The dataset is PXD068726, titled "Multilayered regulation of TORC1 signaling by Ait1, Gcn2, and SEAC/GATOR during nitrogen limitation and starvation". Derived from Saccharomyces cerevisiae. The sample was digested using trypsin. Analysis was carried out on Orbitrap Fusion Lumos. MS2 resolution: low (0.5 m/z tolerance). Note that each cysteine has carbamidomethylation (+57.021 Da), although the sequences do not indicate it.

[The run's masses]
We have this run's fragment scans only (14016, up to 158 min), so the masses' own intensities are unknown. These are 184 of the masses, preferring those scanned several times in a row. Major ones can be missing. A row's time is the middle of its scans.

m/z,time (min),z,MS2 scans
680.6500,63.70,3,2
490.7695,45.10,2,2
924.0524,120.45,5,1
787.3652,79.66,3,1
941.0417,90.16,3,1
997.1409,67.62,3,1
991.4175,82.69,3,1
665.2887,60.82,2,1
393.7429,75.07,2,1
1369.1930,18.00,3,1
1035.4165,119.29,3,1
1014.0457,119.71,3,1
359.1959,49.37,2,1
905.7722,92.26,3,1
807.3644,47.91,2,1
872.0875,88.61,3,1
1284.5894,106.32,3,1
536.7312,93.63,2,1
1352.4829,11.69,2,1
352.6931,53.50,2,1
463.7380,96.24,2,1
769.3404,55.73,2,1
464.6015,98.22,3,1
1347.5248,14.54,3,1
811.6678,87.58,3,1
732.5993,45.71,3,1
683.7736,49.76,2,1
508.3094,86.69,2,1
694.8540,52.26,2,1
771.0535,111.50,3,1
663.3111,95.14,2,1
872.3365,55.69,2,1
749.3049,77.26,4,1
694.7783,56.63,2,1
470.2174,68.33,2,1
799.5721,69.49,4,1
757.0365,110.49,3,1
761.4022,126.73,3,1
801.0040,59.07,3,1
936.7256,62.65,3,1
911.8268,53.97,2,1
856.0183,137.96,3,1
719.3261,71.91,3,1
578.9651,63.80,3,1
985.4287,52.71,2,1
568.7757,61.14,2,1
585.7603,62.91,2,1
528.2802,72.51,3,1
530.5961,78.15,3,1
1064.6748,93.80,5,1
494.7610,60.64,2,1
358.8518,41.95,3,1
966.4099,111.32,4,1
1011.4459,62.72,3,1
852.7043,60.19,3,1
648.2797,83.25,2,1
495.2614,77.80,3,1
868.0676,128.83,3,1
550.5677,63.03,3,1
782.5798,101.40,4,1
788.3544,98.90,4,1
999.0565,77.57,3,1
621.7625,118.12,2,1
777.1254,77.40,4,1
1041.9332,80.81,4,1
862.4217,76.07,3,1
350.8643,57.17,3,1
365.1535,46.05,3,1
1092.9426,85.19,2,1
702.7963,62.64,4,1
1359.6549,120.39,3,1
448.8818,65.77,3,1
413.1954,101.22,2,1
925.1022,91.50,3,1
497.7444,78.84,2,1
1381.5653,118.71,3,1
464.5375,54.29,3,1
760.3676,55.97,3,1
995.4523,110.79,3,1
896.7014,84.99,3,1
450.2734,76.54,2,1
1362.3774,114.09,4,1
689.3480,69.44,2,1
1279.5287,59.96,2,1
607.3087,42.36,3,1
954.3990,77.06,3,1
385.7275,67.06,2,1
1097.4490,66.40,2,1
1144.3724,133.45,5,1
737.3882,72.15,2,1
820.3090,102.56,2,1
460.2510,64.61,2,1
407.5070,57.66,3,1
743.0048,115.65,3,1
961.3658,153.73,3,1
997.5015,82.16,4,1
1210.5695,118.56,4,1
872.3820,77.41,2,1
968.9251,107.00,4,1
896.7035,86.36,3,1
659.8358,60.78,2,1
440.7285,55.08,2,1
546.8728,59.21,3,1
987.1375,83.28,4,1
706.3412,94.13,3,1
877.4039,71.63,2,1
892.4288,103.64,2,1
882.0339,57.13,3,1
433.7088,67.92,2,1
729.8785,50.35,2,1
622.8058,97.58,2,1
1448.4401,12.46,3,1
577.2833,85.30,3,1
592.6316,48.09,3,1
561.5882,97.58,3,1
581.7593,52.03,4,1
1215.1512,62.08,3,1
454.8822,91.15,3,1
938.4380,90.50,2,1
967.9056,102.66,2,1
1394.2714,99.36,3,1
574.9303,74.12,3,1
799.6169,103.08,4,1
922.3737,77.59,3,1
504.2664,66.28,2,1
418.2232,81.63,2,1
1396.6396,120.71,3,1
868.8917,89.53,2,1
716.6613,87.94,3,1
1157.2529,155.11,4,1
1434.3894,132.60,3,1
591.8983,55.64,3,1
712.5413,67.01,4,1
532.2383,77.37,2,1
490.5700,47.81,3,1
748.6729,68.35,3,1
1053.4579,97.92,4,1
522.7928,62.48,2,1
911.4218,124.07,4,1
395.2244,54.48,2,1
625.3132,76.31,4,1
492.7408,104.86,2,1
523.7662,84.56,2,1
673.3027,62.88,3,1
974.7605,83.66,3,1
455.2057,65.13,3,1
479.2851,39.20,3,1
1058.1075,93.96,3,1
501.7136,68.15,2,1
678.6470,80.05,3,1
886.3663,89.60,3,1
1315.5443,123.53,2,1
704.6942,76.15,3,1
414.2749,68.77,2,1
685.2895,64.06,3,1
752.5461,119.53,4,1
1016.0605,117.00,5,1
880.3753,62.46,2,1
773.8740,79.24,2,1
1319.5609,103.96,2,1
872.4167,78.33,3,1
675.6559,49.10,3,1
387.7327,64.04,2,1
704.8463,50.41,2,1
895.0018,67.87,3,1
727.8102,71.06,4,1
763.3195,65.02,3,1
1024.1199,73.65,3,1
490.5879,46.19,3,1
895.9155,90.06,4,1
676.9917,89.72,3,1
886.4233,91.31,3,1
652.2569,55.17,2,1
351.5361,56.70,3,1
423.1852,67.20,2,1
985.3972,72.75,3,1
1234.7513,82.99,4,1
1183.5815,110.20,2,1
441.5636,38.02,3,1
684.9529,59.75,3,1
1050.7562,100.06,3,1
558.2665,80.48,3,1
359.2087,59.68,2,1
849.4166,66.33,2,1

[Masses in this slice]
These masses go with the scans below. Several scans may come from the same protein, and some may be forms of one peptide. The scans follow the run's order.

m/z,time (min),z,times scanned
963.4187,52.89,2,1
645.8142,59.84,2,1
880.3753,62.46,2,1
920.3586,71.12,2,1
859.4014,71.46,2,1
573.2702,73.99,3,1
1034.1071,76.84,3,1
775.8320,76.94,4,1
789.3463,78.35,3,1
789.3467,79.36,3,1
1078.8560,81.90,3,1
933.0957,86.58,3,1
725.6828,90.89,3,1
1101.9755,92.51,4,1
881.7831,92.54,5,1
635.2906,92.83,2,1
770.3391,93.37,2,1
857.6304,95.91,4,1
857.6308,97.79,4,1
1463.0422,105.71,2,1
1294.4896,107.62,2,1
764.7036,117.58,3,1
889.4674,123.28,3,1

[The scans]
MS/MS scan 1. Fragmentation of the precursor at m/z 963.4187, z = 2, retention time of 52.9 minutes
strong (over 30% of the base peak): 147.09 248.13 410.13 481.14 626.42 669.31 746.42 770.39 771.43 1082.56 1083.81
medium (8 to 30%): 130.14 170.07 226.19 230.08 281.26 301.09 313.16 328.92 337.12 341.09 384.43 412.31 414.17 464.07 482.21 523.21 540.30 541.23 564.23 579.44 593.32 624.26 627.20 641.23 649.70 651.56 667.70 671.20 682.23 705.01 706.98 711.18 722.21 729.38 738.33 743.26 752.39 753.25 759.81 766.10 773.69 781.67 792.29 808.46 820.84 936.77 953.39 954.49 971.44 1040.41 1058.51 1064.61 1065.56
Interpreted peaks: 147.09 (y1); 248.13 (y2); 743.26 (y6); 226.19 (b2); 540.30 (b5); 669.31 (b6); 770.39 (b7); 1082.56 (b10); 230.08 (y2-18); 746.42 (y7-98); 1058.51 (y10-98); 337.12 (b3-18); 523.21 (b5-17); 752.39 (b7-18); 1064.61 (b10-18); 771.43 (b7 iso1); 1065.56 (b10-18 iso1)
Peptide: KPENAETPSQTS(ph)QEATQ, fair; or KPENAETPSQT(ph)SQEATQ, speculative
These differ only in where the modification sits.
Protein: Sterol 24-C-methyltransferase ERG6 (ERG6, P25087)

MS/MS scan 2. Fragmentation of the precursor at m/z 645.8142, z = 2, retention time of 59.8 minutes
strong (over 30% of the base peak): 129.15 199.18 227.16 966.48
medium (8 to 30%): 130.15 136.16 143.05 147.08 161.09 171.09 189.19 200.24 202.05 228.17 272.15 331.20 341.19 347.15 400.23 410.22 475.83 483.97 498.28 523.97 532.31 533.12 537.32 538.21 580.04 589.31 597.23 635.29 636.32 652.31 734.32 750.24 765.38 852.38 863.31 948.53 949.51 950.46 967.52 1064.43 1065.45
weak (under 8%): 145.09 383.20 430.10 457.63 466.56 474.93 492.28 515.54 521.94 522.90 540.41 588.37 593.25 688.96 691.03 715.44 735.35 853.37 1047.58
Interpreted peaks: 147.08 (y1); 331.20 (y3); 498.28 (y4); 635.29 (y5); 750.24 (y6); 863.31 (y7); 475.83 (y8(2+)); 1064.43 (y9); 589.31 (y10(2+)); 227.16 (b2); 341.19 (b3); 129.15 (y1-18); 537.32 (y5-98); 652.31 (y6-98); 765.38 (y7-98); 383.20 (y7-98(2+)); 852.38 (y8-98); 966.48 (y9-98); 483.97 (y9-98(2+)); 540.41 (y10-98(2+)); 410.22 (b4-18); 199.18 (a2); 400.23 (y4-98 or a4); 523.97 (b10-98(2+) or y9-18(2+)); 538.21 (y5-98 iso1); 853.37 (y8-98 iso1); 967.52 (y9-98 iso1); 1065.45 (y9 iso1)
Peptide: LINSIDHS(ph)PSK, firm
Protein: Homeobox protein YOX1 (YOX1, P34161)

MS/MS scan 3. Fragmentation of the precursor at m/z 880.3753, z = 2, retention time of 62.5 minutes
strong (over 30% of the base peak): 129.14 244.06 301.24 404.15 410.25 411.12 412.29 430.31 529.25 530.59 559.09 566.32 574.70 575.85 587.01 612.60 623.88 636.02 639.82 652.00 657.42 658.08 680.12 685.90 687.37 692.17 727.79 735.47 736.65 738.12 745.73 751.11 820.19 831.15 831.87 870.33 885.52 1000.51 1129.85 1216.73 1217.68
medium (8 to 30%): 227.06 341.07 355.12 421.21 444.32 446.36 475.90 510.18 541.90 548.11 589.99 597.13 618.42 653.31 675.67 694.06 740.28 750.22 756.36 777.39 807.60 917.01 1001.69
Interpreted peaks: 244.06 (y2); 301.24 (y3); 430.31 (y4); 529.25 (y5); 657.42 (y6); 756.36 (y7); 885.52 (y8); 1000.51 (y9); 1216.73 (y11); 807.60 (b15(2+)); 129.14 (y1-18); 777.39 (b8-98); 227.06 (a2); 831.15 (precursor-98(2+)); 1001.69 (y9 iso1)
Peptide: S(ph)SDSSSEDEVKVEGPK, speculative; or SSDSS(ph)SEDEVKVEGPK, speculative; or SS(ph)DSSSEDEVKVEGPK, speculative; or SSDS(ph)SSEDEVKVEGPK, speculative
These differ only in where the modification sits.
Protein: Nucleoporin NUP2 (NUP2, P32499)

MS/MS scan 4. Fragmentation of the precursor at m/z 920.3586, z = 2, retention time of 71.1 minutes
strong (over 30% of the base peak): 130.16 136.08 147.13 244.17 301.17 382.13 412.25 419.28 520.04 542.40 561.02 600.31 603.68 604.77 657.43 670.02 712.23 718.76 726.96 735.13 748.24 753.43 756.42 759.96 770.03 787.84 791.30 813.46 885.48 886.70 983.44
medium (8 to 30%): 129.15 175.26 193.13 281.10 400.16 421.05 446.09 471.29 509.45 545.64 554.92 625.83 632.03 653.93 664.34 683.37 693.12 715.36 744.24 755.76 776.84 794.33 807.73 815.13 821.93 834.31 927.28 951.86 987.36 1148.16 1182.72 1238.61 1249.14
Interpreted peaks: 147.13 (y1); 244.17 (y2); 301.17 (y3); 657.43 (y6); 756.42 (y7); 885.48 (y8); 175.26 (b2); 129.15 (y1-18); 683.37 (y12-98(2+)); 726.96 (y13-98(2+)); 446.09 (b5-98); 693.12 (b6-18)
Peptide: SSDSS(ph)S(ph)EDEVKVEGPK, speculative; or S(ph)S(ph)DSSSEDEVKVEGPK, speculative; or S(ph)SDSSS(ph)EDEVKVEGPK, speculative; or S(ph)SDS(ph)SSEDEVKVEGPK, speculative
These differ only in where the modification sits.
Protein: Nucleoporin NUP2 (NUP2, P32499), if the peptide is right

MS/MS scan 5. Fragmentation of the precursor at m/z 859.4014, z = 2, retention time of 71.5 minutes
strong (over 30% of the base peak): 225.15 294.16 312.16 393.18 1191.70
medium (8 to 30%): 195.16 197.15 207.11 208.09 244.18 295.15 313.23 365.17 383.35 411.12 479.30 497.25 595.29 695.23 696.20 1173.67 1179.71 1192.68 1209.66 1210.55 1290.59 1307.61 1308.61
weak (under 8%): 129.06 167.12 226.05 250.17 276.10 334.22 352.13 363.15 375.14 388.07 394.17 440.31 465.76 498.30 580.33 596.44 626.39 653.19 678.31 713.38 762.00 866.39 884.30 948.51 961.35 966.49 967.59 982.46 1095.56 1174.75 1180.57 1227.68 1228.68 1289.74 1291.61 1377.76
Interpreted peaks: 244.18 (y2); 595.29 (y5); 696.20 (y6); 982.46 (y9); 1210.55 (y11); 1307.61 (y12); 225.15 (b2); 312.16 (b3); 411.12 (b4); 129.06 (y1-18); 497.25 (y5-98); 678.31 (y6-18); 1209.66 (y12-98); 1290.59 (y12-17); 207.11 (b2-18); 208.09 (b2-17); 294.16 (b3-18); 393.18 (b4-18); 197.15 (a2); 383.35 (a4); 596.44 (y5 iso1); 1291.61 (y12-17 iso1)
Peptide: SHSVPDLNTATPS(ph)SPK, good; or SHSVPDLNTATPSS(ph)PK, speculative
These differ only in where the modification sits.
Protein: Low affinity vacuolar monovalent cation/H(+) antiporter (VNX1, P42839)

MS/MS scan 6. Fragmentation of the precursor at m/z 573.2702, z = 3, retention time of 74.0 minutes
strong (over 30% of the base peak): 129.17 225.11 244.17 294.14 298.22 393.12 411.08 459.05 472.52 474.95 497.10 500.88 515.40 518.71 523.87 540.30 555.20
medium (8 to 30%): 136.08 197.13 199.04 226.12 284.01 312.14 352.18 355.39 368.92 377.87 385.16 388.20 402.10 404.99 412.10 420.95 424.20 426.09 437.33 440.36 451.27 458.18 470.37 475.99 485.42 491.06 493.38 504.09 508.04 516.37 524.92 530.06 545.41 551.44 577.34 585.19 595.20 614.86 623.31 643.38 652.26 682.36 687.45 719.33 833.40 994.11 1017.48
Interpreted peaks: 244.17 (y2); 515.40 (y5); 225.11 (b2); 312.14 (b3); 411.08 (b4); 623.31 (b6); 368.92 (b7(2+)); 129.17 (y1-18); 294.14 (b3-18); 393.12 (b4-18); 197.13 (a2); 540.30 (precursor-98(3+))
Peptide: SHSVPDLNTAT(ph)PSSPK, tentative; or SHSVPDLNTATPS(ph)SPK, speculative; or SHSVPDLNT(ph)ATPSSPK, speculative; or SHSVPDLNTATPSS(ph)PK, speculative
These differ only in where the modification sits.
Protein: Low affinity vacuolar monovalent cation/H(+) antiporter (VNX1, P42839)

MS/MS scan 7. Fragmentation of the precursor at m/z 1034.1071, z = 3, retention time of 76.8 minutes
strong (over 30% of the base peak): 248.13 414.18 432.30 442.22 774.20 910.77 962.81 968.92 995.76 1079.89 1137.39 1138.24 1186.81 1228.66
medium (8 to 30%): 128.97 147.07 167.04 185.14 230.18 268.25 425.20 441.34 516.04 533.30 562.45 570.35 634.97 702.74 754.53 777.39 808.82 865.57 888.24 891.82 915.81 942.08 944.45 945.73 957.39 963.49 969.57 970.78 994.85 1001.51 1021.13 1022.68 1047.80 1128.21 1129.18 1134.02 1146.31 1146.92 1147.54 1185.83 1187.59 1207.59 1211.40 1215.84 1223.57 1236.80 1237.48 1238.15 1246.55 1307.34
Interpreted peaks: 147.07 (y1); 248.13 (y2); 432.30 (y4); 442.22 (b4); 754.53 (b7); 634.97 (b11(2+)); 774.20 (b13(2+)); 1022.68 (b17(2+)); 1079.89 (b18(2+)); 1137.39 (b19(2+)); 230.18 (y2-18); 425.20 (b4-17); 1146.31 (b20-98(2+)); 865.57 (b15-98(2+) or b8-17); 1001.51 (precursor-98(3+))
Peptide: RVADAQIQRETYDS(ph)NESDDDVT(ph)PSTK, tentative; or RVADAQIQRETYDS(ph)NES(ph)DDDVTPSTK, speculative; or RVADAQIQRETYDSNES(ph)DDDVT(ph)PSTK, speculative; or RVADAQIQRETY(ph)DSNESDDDVT(ph)PSTK, speculative
These differ only in where the modification sits.
Protein: Nucleoporin NUP2 (NUP2, P32499)

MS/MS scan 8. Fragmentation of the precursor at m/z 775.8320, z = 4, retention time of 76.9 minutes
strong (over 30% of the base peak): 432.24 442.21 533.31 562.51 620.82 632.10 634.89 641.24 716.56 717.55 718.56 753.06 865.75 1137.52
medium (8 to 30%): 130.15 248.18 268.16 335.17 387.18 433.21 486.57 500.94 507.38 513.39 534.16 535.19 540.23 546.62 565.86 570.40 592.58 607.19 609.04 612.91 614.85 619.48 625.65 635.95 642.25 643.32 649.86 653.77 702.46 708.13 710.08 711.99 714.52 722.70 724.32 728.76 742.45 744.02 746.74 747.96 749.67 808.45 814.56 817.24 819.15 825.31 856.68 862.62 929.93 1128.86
Interpreted peaks: 248.18 (y2); 335.17 (y3); 432.24 (y4); 533.31 (y5); 442.21 (b4); 513.39 (b5); 641.24 (b6); 634.89 (b11(2+)); 716.56 (b12(2+)); 728.76 (y13-98(2+)); 808.45 (b14-98(2+)); 865.75 (b15-98(2+)); 929.93 (b16-98(2+)); 433.21 (y4 iso1); 534.16 (y5 iso1)
Peptide: RVADAQIQRETYDS(ph)NES(ph)DDDVTPSTK, fair; or RVADAQIQRETYDS(ph)NESDDDVT(ph)PSTK, speculative
These differ only in where the modification sits.
Protein: Nucleoporin NUP2 (NUP2, P32499)

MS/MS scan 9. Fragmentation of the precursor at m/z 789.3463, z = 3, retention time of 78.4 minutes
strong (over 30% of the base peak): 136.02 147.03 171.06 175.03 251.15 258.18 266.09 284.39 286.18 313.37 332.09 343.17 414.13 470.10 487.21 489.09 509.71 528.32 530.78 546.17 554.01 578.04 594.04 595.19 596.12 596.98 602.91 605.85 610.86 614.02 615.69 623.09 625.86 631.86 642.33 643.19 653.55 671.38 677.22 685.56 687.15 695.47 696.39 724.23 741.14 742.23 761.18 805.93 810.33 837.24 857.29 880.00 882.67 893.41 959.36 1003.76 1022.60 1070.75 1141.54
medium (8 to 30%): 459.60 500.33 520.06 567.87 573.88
Interpreted peaks: 175.03 (y1); 343.17 (y3); 414.13 (y4); 528.32 (y5); 642.33 (y6); 893.41 (b8); 595.19 (b10(2+)); 546.17 (y10(2+) or b10-98(2+))
Peptide: NEQHSPTVES(ph)SSFDVNNAPAR, speculative; or NEQHSPTVESS(ph)SFDVNNAPAR, speculative; or NEQHSPTVESSS(ph)FDVNNAPAR, speculative; or NEQHS(ph)PTVESSSFDVNNAPAR, speculative
These differ only in where the modification sits.
Protein: Protein RCR2 (RCR2, Q03446)

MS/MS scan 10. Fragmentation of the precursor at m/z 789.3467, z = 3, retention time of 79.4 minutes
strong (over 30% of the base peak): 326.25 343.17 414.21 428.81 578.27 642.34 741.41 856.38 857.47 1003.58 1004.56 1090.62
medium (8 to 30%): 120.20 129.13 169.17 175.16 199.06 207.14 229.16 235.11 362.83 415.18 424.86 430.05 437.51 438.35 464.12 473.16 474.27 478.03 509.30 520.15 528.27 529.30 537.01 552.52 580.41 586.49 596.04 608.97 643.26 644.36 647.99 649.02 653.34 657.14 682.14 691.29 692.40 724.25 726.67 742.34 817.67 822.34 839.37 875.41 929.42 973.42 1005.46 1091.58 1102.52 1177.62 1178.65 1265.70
Interpreted peaks: 175.16 (y1); 343.17 (y3); 414.21 (y4); 528.27 (y5); 642.34 (y6); 741.41 (y7); 856.38 (y8); 1003.58 (y9); 1090.62 (y10); 1177.62 (y11); 929.42 (y17(2+)); 509.30 (b4); 973.42 (b8); 1102.52 (b9); 682.14 (b12(2+)); 229.16 (y2-17); 839.37 (y8-17); 580.41 (y11-18(2+)); 578.27 (b5-98); 875.41 (b8-98); 586.49 (b10-18(2+)); 120.20 (imm(F)); 643.26 (y6 iso1); 742.34 (y7 iso1); 857.47 (y8 iso1); 1091.58 (y10 iso1)
Peptide: NEQHS(ph)PTVESSSFDVNNAPAR, good; or NEQHSPT(ph)VESSSFDVNNAPAR, speculative
These differ only in where the modification sits.
Protein: Protein RCR2 (RCR2, Q03446)

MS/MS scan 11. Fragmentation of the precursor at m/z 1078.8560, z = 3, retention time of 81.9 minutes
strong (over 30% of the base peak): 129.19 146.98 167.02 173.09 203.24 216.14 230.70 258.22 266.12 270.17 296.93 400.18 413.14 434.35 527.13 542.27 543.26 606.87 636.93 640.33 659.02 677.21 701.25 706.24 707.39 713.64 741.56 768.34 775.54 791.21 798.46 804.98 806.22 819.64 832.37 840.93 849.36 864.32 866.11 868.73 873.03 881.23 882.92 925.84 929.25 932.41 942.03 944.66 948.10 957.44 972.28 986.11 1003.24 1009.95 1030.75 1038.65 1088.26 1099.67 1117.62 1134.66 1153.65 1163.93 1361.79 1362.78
Interpreted peaks: 146.98 (y1); 434.35 (y4); 706.24 (y7); 819.64 (y8); 932.41 (y9); 1361.79 (y13); 832.37 (y16(2+)); 881.23 (y17(2+)); 1009.95 (y19(2+)); 775.54 (b7); 1117.62 (b10); 873.03 (b16(2+)); 768.34 (b21(3+)); 129.19 (y1-18); 173.09 (a2); 1362.78 (y13 iso1)
Peptide: EASQEDDNNNVEKPSSKPAFNLISNAGTEK at M+1, good
Protein: Nucleoporin NUP2 (NUP2, P32499)

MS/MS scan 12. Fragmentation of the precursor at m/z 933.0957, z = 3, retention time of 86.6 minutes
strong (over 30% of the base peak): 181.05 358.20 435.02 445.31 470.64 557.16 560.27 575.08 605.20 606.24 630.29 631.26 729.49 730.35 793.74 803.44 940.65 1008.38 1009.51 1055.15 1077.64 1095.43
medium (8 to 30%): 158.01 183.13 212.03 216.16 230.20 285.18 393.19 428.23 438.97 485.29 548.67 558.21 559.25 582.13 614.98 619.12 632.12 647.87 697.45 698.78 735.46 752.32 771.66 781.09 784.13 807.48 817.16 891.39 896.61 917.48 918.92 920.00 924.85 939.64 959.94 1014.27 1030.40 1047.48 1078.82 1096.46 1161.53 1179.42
Interpreted peaks: 358.20 (y3); 445.31 (y4); 559.25 (y5); 630.29 (y6); 729.49 (y7); 939.64 (y9); 575.08 (b5); 1008.38 (b10); 1179.42 (b12); 428.23 (y4-17); 1095.43 (y11-98); 557.16 (b5-18); 1047.48 (b11-18); 1161.53 (b12-18); 631.26 (y6 iso1); 730.35 (y7 iso1); 1096.46 (y11-98 iso1)
Peptide: EDDNTPAGHAGNPTNISS(ph)PIVANSPNK, fair; or EDDNTPAGHAGNPTNIS(ph)SPIVANSPNK, speculative
These differ only in where the modification sits.
Protein: Nucleoporin ASM4 (ASM4, Q05166)

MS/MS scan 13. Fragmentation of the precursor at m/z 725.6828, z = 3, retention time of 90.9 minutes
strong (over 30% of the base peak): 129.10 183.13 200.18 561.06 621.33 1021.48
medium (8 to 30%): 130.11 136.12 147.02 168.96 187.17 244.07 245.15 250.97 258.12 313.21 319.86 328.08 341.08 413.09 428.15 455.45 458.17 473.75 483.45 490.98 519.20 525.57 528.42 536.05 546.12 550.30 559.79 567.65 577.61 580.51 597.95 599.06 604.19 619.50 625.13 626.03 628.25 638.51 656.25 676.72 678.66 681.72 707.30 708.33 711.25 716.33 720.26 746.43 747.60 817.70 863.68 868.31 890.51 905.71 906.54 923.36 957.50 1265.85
Interpreted peaks: 147.02 (y1); 597.95 (y10(2+)); 200.18 (b2); 428.15 (b4); 923.36 (b9); 490.98 (b10(2+)); 129.10 (y1-18); 707.30 (y6-18); 183.13 (b2-17); 716.33 (b14-18(2+)); 676.72 (b14-98(2+) or b19(3+))
Peptide: AKNNHISASGNSTS(ph)GDHRLK at M+1, speculative; or AKNNHISASGNS(ph)TSGDHRLK at M+1, speculative; or AKNNHISASGNST(ph)SGDHRLK at M+1, speculative
These differ only in where the modification sits.
Protein: Low affinity vacuolar monovalent cation/H(+) antiporter (VNX1, P42839), if the peptide is right

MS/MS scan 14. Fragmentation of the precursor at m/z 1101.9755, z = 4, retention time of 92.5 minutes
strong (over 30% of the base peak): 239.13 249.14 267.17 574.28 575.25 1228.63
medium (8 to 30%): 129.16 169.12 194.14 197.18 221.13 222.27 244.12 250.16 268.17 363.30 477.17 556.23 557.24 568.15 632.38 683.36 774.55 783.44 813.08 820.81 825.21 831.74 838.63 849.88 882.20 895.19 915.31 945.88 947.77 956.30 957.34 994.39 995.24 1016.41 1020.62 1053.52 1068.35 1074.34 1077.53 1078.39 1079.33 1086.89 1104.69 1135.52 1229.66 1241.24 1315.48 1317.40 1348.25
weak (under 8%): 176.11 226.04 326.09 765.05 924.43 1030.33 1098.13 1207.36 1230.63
Interpreted peaks: 363.30 (y3); 477.17 (y4); 574.28 (y5); 774.55 (y7); 1016.41 (y9); 1228.63 (y11); 765.05 (y14(2+)); 947.77 (y26(3+)); 267.17 (b2); 783.44 (b12(2+)); 129.16 (y1-18); 556.23 (y5-18); 249.14 (b2-18); 1078.39 (b18-98(2+)); 1098.13 (b29-98(3+)); 239.13 (a2); 956.30 (y18(2+) or b15(2+)); 1348.25 (y35(3+) or b35(3+)); 1077.53 (precursor-98(4+)); 575.25 (y5 iso1); 1229.66 (y11 iso1)
Peptide: HEPYS(ph)QRFGS(ph)DTDDDDIDLKPVEGGKDPDNQSLPNSEK, speculative; or HEPYS(ph)QRFGSDT(ph)DDDDIDLKPVEGGKDPDNQSLPNSEK, speculative; or HEPYSQRFGS(ph)DT(ph)DDDDIDLKPVEGGKDPDNQSLPNSEK, speculative; or HEPY(ph)SQRFGS(ph)DTDDDDIDLKPVEGGKDPDNQSLPNSEK, speculative
These differ only in where the modification sits.
Protein: ATF/CREB activator 2 (CST6, P40535), if the peptide is right

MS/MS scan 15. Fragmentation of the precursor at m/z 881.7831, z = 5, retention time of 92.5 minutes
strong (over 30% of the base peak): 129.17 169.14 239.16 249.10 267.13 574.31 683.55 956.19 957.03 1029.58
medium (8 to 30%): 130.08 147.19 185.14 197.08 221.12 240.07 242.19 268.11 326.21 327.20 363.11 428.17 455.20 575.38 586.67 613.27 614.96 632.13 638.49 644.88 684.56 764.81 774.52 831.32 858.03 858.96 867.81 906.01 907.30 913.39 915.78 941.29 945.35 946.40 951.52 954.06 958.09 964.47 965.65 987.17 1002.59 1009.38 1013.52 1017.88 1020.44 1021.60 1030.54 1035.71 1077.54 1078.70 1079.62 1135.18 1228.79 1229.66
Interpreted peaks: 147.19 (y1); 363.11 (y3); 574.31 (y5); 774.52 (y7); 1228.79 (y11); 614.96 (y11(2+)); 858.03 (y16(2+)); 1020.44 (y19(2+)); 267.13 (b2); 1013.52 (b16(2+)); 129.17 (y1-18); 249.10 (b2-18); 964.47 (b16-98(2+)); 1078.70 (b18-98(2+)); 1135.18 (b19-98(2+)); 239.16 (a2); 956.19 (y18(2+) or b15(2+)); 575.38 (y5 iso1); 1229.66 (y11 iso1)
Peptide: HEPYS(ph)QRFGS(ph)DTDDDDIDLKPVEGGKDPDNQSLPNSEK, speculative; or HEPY(ph)S(ph)QRFGSDTDDDDIDLKPVEGGKDPDNQSLPNSEK, speculative; or HEPYS(ph)QRFGSDT(ph)DDDDIDLKPVEGGKDPDNQSLPNSEK, speculative; or HEPY(ph)SQRFGS(ph)DTDDDDIDLKPVEGGKDPDNQSLPNSEK, speculative
These differ only in where the modification sits.
Protein: ATF/CREB activator 2 (CST6, P40535), if the peptide is right

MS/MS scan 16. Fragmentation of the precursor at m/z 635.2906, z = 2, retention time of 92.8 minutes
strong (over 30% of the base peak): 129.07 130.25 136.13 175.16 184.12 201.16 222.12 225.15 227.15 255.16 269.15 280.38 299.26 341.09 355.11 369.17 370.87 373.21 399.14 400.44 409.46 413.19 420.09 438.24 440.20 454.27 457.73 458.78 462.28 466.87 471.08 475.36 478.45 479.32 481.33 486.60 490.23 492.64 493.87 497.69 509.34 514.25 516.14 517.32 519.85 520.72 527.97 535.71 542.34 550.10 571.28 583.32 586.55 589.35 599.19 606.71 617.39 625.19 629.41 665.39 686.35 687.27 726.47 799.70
Interpreted peaks: 175.16 (y1); 369.17 (y3); 516.14 (y4); 629.41 (y5); 686.35 (y6); 269.15 (b2); 471.08 (b4); 373.21 (b4-98); 586.55 (precursor-98(2+))
Peptide: TS(ph)SDLGIFGHR, tentative; or TSS(ph)DLGIFGHR, tentative; or T(ph)SSDLGIFGHR, speculative
These differ only in where the modification sits.
Protein: Protein OCA4 (OCA4, P25366)

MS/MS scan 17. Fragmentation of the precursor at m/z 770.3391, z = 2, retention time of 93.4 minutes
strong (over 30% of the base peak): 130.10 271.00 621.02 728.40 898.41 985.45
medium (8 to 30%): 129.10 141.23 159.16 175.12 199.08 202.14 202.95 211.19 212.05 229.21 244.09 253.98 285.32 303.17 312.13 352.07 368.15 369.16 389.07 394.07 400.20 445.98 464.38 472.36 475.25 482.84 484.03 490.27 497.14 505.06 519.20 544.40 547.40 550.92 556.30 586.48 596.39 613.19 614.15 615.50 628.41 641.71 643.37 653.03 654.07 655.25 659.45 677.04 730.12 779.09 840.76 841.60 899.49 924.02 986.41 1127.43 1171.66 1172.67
Interpreted peaks: 175.12 (y1); 312.13 (y2); 613.19 (y5); 728.40 (y6); 841.60 (y7); 898.41 (y8); 985.45 (y9); 1171.66 (y10); 586.48 (y10(2+)); 202.14 (b2); 369.16 (b3); 596.39 (y5-17); 621.02 (y11-98(2+)); 271.00 (b3-98); 352.07 (b3-17); 544.40 (b5-98); 159.16 (imm(W)); 899.49 (y8 iso1); 986.41 (y9 iso1)
Peptide: SNS(ph)WSGLDSTLHR, good
Protein: Spindle pole component BBP1 (BBP1, Q12365)

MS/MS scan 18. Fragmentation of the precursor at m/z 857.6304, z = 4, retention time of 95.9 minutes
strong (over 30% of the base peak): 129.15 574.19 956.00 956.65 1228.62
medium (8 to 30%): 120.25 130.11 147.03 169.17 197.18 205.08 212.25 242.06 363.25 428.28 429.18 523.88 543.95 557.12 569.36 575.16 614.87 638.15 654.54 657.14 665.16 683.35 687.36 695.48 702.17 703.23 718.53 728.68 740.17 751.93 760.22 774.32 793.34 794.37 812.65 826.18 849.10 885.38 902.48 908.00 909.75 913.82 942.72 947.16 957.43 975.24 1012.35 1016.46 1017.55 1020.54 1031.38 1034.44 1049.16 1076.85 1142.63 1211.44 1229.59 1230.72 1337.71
Interpreted peaks: 147.03 (y1); 363.25 (y3); 574.19 (y5); 687.36 (y6); 774.32 (y7); 902.48 (y8); 1016.46 (y9); 1228.62 (y11); 614.87 (y11(2+)); 793.34 (y15(2+)); 956.00 (y18(2+)); 1076.85 (y20(2+)); 794.37 (y22(3+)); 205.08 (b2); 129.15 (y1-18); 885.38 (y8-17 or b24(3+)); 575.16 (y5 iso1); 1017.55 (y9 iso1); 1229.59 (y11 iso1)
Peptide: FGS(ph)DTDDDDIDLKPVEGGKDPDNQSLPNSEK, tentative; or FGSDT(ph)DDDDIDLKPVEGGKDPDNQSLPNSEK, tentative
These differ only in where the modification sits.
Protein: ATF/CREB activator 2 (CST6, P40535)

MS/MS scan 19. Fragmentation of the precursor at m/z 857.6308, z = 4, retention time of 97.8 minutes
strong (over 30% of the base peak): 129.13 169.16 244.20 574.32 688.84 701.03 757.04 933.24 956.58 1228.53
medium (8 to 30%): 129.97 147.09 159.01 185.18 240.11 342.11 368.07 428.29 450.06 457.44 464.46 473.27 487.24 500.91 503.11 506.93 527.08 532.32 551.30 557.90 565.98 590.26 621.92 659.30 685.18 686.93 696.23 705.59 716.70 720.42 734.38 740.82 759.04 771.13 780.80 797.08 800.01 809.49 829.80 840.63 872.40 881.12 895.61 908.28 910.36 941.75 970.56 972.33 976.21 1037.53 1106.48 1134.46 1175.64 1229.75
Interpreted peaks: 147.09 (y1); 574.32 (y5); 1228.53 (y11); 1134.46 (y21(2+)); 487.24 (b4); 244.20 (b4(2+)); 933.24 (b8); 129.13 (y1-18); 685.18 (b6-18); 759.04 (b14-98(2+))
Peptide: FGS(ph)DTDDDDIDLKPVEGGKDPDNQSLPNSEK, tentative; or FGSDT(ph)DDDDIDLKPVEGGKDPDNQSLPNSEK, speculative; or FGSDTDDDDIDLKPVEGGKDPDNQS(ph)LPNSEK, speculative
These differ only in where the modification sits.
Protein: ATF/CREB activator 2 (CST6, P40535)

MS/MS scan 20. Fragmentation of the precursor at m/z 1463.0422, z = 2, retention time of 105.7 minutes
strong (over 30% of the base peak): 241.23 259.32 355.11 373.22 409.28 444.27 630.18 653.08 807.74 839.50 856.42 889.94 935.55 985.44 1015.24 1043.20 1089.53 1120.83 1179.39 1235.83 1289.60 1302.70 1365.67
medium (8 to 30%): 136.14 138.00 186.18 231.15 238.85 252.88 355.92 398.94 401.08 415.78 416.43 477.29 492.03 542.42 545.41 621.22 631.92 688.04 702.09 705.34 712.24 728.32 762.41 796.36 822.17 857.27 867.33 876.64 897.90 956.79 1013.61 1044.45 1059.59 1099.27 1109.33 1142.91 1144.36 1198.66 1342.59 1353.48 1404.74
Interpreted peaks: 630.18 (y5); 856.42 (y7); 985.44 (y8); 259.32 (b2); 373.22 (b3); 444.27 (b4); 702.09 (b6); 1198.66 (y10-17); 241.23 (b2-18); 355.11 (b3-18); 1043.20 (b9-18); 1044.45 (b9-17); 231.15 (a2); 355.92 (b3-18 iso1)
Peptide: EENAEEDDES(ph)EWS(ph)DDEPEVVREK, good
Protein: Ribosome-associated complex subunit SSZ1 (SSZ1, P38788)

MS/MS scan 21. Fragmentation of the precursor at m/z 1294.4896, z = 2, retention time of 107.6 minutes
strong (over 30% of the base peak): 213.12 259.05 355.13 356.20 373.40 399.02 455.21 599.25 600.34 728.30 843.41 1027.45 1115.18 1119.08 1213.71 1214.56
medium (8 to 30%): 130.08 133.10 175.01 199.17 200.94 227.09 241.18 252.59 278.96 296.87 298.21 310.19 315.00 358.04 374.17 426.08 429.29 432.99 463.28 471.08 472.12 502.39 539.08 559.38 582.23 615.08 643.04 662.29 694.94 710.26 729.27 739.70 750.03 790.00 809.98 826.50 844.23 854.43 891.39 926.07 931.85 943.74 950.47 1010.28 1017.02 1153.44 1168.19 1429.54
Interpreted peaks: 175.01 (y1); 373.40 (y3); 502.39 (y4); 599.25 (y5); 728.30 (y6); 843.41 (y7); 943.74 (y15(2+)); 259.05 (b2); 582.23 (y5-17); 1027.45 (y9-98); 1213.71 (y10-98); 1429.54 (y12-98); 241.18 (b2-18); 426.08 (b4-18); 355.13 (b3-18 or y3-18); 600.34 (y5 iso1); 729.27 (y6 iso1); 844.23 (y7 iso1)
Peptide: EENAEEDDESEWS(ph)DDEPEVVR, good
Protein: Ribosome-associated complex subunit SSZ1 (SSZ1, P38788)

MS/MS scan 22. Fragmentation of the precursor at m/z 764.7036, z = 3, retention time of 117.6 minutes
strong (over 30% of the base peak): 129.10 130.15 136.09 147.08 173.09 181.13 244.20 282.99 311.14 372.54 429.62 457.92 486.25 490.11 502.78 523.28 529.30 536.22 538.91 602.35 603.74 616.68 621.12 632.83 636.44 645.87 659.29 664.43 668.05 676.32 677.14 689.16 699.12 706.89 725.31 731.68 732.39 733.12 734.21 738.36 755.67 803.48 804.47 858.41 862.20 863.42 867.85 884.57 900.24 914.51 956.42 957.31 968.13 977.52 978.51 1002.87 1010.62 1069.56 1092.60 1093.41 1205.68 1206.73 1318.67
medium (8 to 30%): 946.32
Interpreted peaks: 147.08 (y1); 977.52 (y8); 1092.60 (y9); 1205.68 (y10); 603.74 (y10(2+)); 1318.67 (y11); 529.30 (b5-98); 968.13 (b17-98(2+)); 946.32 (a8); 732.39 (precursor-98(3+)); 1093.41 (y9 iso1)
Peptide: ERSSS(ph)FISILDDETRDTLK, speculative; or ERSSSFIS(ph)ILDDETRDTLK, speculative; or ERSS(ph)SFISILDDETRDTLK, speculative; or ERS(ph)SSFISILDDETRDTLK, speculative
These differ only in where the modification sits.
Protein: Uridine kinase (URK1, P27515)

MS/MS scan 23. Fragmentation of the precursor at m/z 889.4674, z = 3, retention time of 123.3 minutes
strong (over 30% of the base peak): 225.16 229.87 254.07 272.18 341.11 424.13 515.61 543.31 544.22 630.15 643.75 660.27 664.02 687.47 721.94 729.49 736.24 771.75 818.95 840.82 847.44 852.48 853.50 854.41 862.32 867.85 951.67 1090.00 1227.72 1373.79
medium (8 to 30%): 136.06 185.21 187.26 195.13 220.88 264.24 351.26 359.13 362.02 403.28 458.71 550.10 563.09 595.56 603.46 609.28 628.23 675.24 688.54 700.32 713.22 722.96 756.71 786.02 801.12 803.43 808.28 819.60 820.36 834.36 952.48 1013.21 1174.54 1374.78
Interpreted peaks: 543.31 (y5); 852.48 (y8); 951.67 (y9); 1373.79 (y13); 687.47 (y13(2+)); 458.71 (y13(3+)); 819.60 (y15(2+)); 867.85 (y16(2+)); 403.28 (b4); 834.36 (y8-18); 721.94 (y14-98(2+)); 1013.21 (b20-98(2+)); 272.18 (b3-18 or y5(2+)); 952.48 (y9 iso1); 1374.78 (y13 iso1)
Peptide: STTIIQTVSPPS(ph)PPLDVHATPLASR at M+1, good
Protein: Homeobox protein YOX1 (YOX1, P34161)

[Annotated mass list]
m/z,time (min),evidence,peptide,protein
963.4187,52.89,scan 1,KPENAETPSQTS(ph)QEATQ (site uncertain),ERG6
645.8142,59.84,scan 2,LINSIDHS(ph)PSK,YOX1
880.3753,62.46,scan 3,S(ph)SDSSSEDEVKVEGPK (site uncertain),NUP2
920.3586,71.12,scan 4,SSDSS(ph)S(ph)EDEVKVEGPK (only a guess),"NUP2, if the peptide is right"
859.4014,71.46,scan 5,SHSVPDLNTATPS(ph)SPK (site uncertain),VNX1
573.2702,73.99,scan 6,SHSVPDLNTAT(ph)PSSPK (site uncertain),VNX1
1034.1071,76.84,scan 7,RVADAQIQRETYDS(ph)NESDDDVT(ph)PSTK (site uncertain),NUP2
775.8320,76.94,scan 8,RVADAQIQRETYDS(ph)NES(ph)DDDVTPSTK (site uncertain),NUP2
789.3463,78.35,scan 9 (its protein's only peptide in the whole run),NEQHSPTVES(ph)SSFDVNNAPAR (site uncertain),RCR2 (rests on one peptide)
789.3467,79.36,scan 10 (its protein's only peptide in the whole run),NEQHS(ph)PTVESSSFDVNNAPAR (site uncertain),RCR2 (rests on one peptide)
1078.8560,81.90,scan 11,EASQEDDNNNVEKPSSKPAFNLISNAGTEK at M+1,NUP2
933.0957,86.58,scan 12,EDDNTPAGHAGNPTNISS(ph)PIVANSPNK (site uncertain),ASM4
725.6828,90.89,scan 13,AKNNHISASGNSTS(ph)GDHRLK at M+1 (only a guess),"VNX1, if the peptide is right"
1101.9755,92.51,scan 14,HEPYS(ph)QRFGS(ph)DTDDDDIDLKPVEGGKDPDNQSLPNSEK (only a guess),"CST6, if the peptide is right"
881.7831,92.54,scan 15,HEPYS(ph)QRFGS(ph)DTDDDDIDLKPVEGGKDPDNQSLPNSEK (only a guess),"CST6, if the peptide is right"
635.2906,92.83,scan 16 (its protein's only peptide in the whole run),TS(ph)SDLGIFGHR (site uncertain),OCA4 (rests on one peptide)
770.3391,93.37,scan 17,SNS(ph)WSGLDSTLHR,BBP1
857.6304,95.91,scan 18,FGS(ph)DTDDDDIDLKPVEGGKDPDNQSLPNSEK (site uncertain),CST6
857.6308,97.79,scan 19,FGS(ph)DTDDDDIDLKPVEGGKDPDNQSLPNSEK (site uncertain),CST6
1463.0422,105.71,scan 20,EENAEEDDES(ph)EWS(ph)DDEPEVVREK,SSZ1
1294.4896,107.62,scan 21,EENAEEDDESEWS(ph)DDEPEVVR,SSZ1
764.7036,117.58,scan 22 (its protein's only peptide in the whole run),ERSSS(ph)FISILDDETRDTLK (site uncertain),URK1 (rests on one peptide)
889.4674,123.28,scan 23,STTIIQTVSPPS(ph)PPLDVHATPLASR at M+1,YOX1

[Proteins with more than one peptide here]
- Scans 2 and 23: 2 peptides of Homeobox protein YOX1 (YOX1, P34161). These scans cover residues 241-265 and 337-347 of its 385 residues.
- Scans 3, 7, 8 and 11: 3 peptides of Nucleoporin NUP2 (NUP2, P32499). These scans cover residues 4-29, 160-175 and 397-426 of its 720 residues. Scan 4 may belong here too.
- Scans 20 and 21: 2 peptides of Ribosome-associated complex subunit SSZ1 (SSZ1, P38788). These scans cover residues 468-490 of its 538 residues.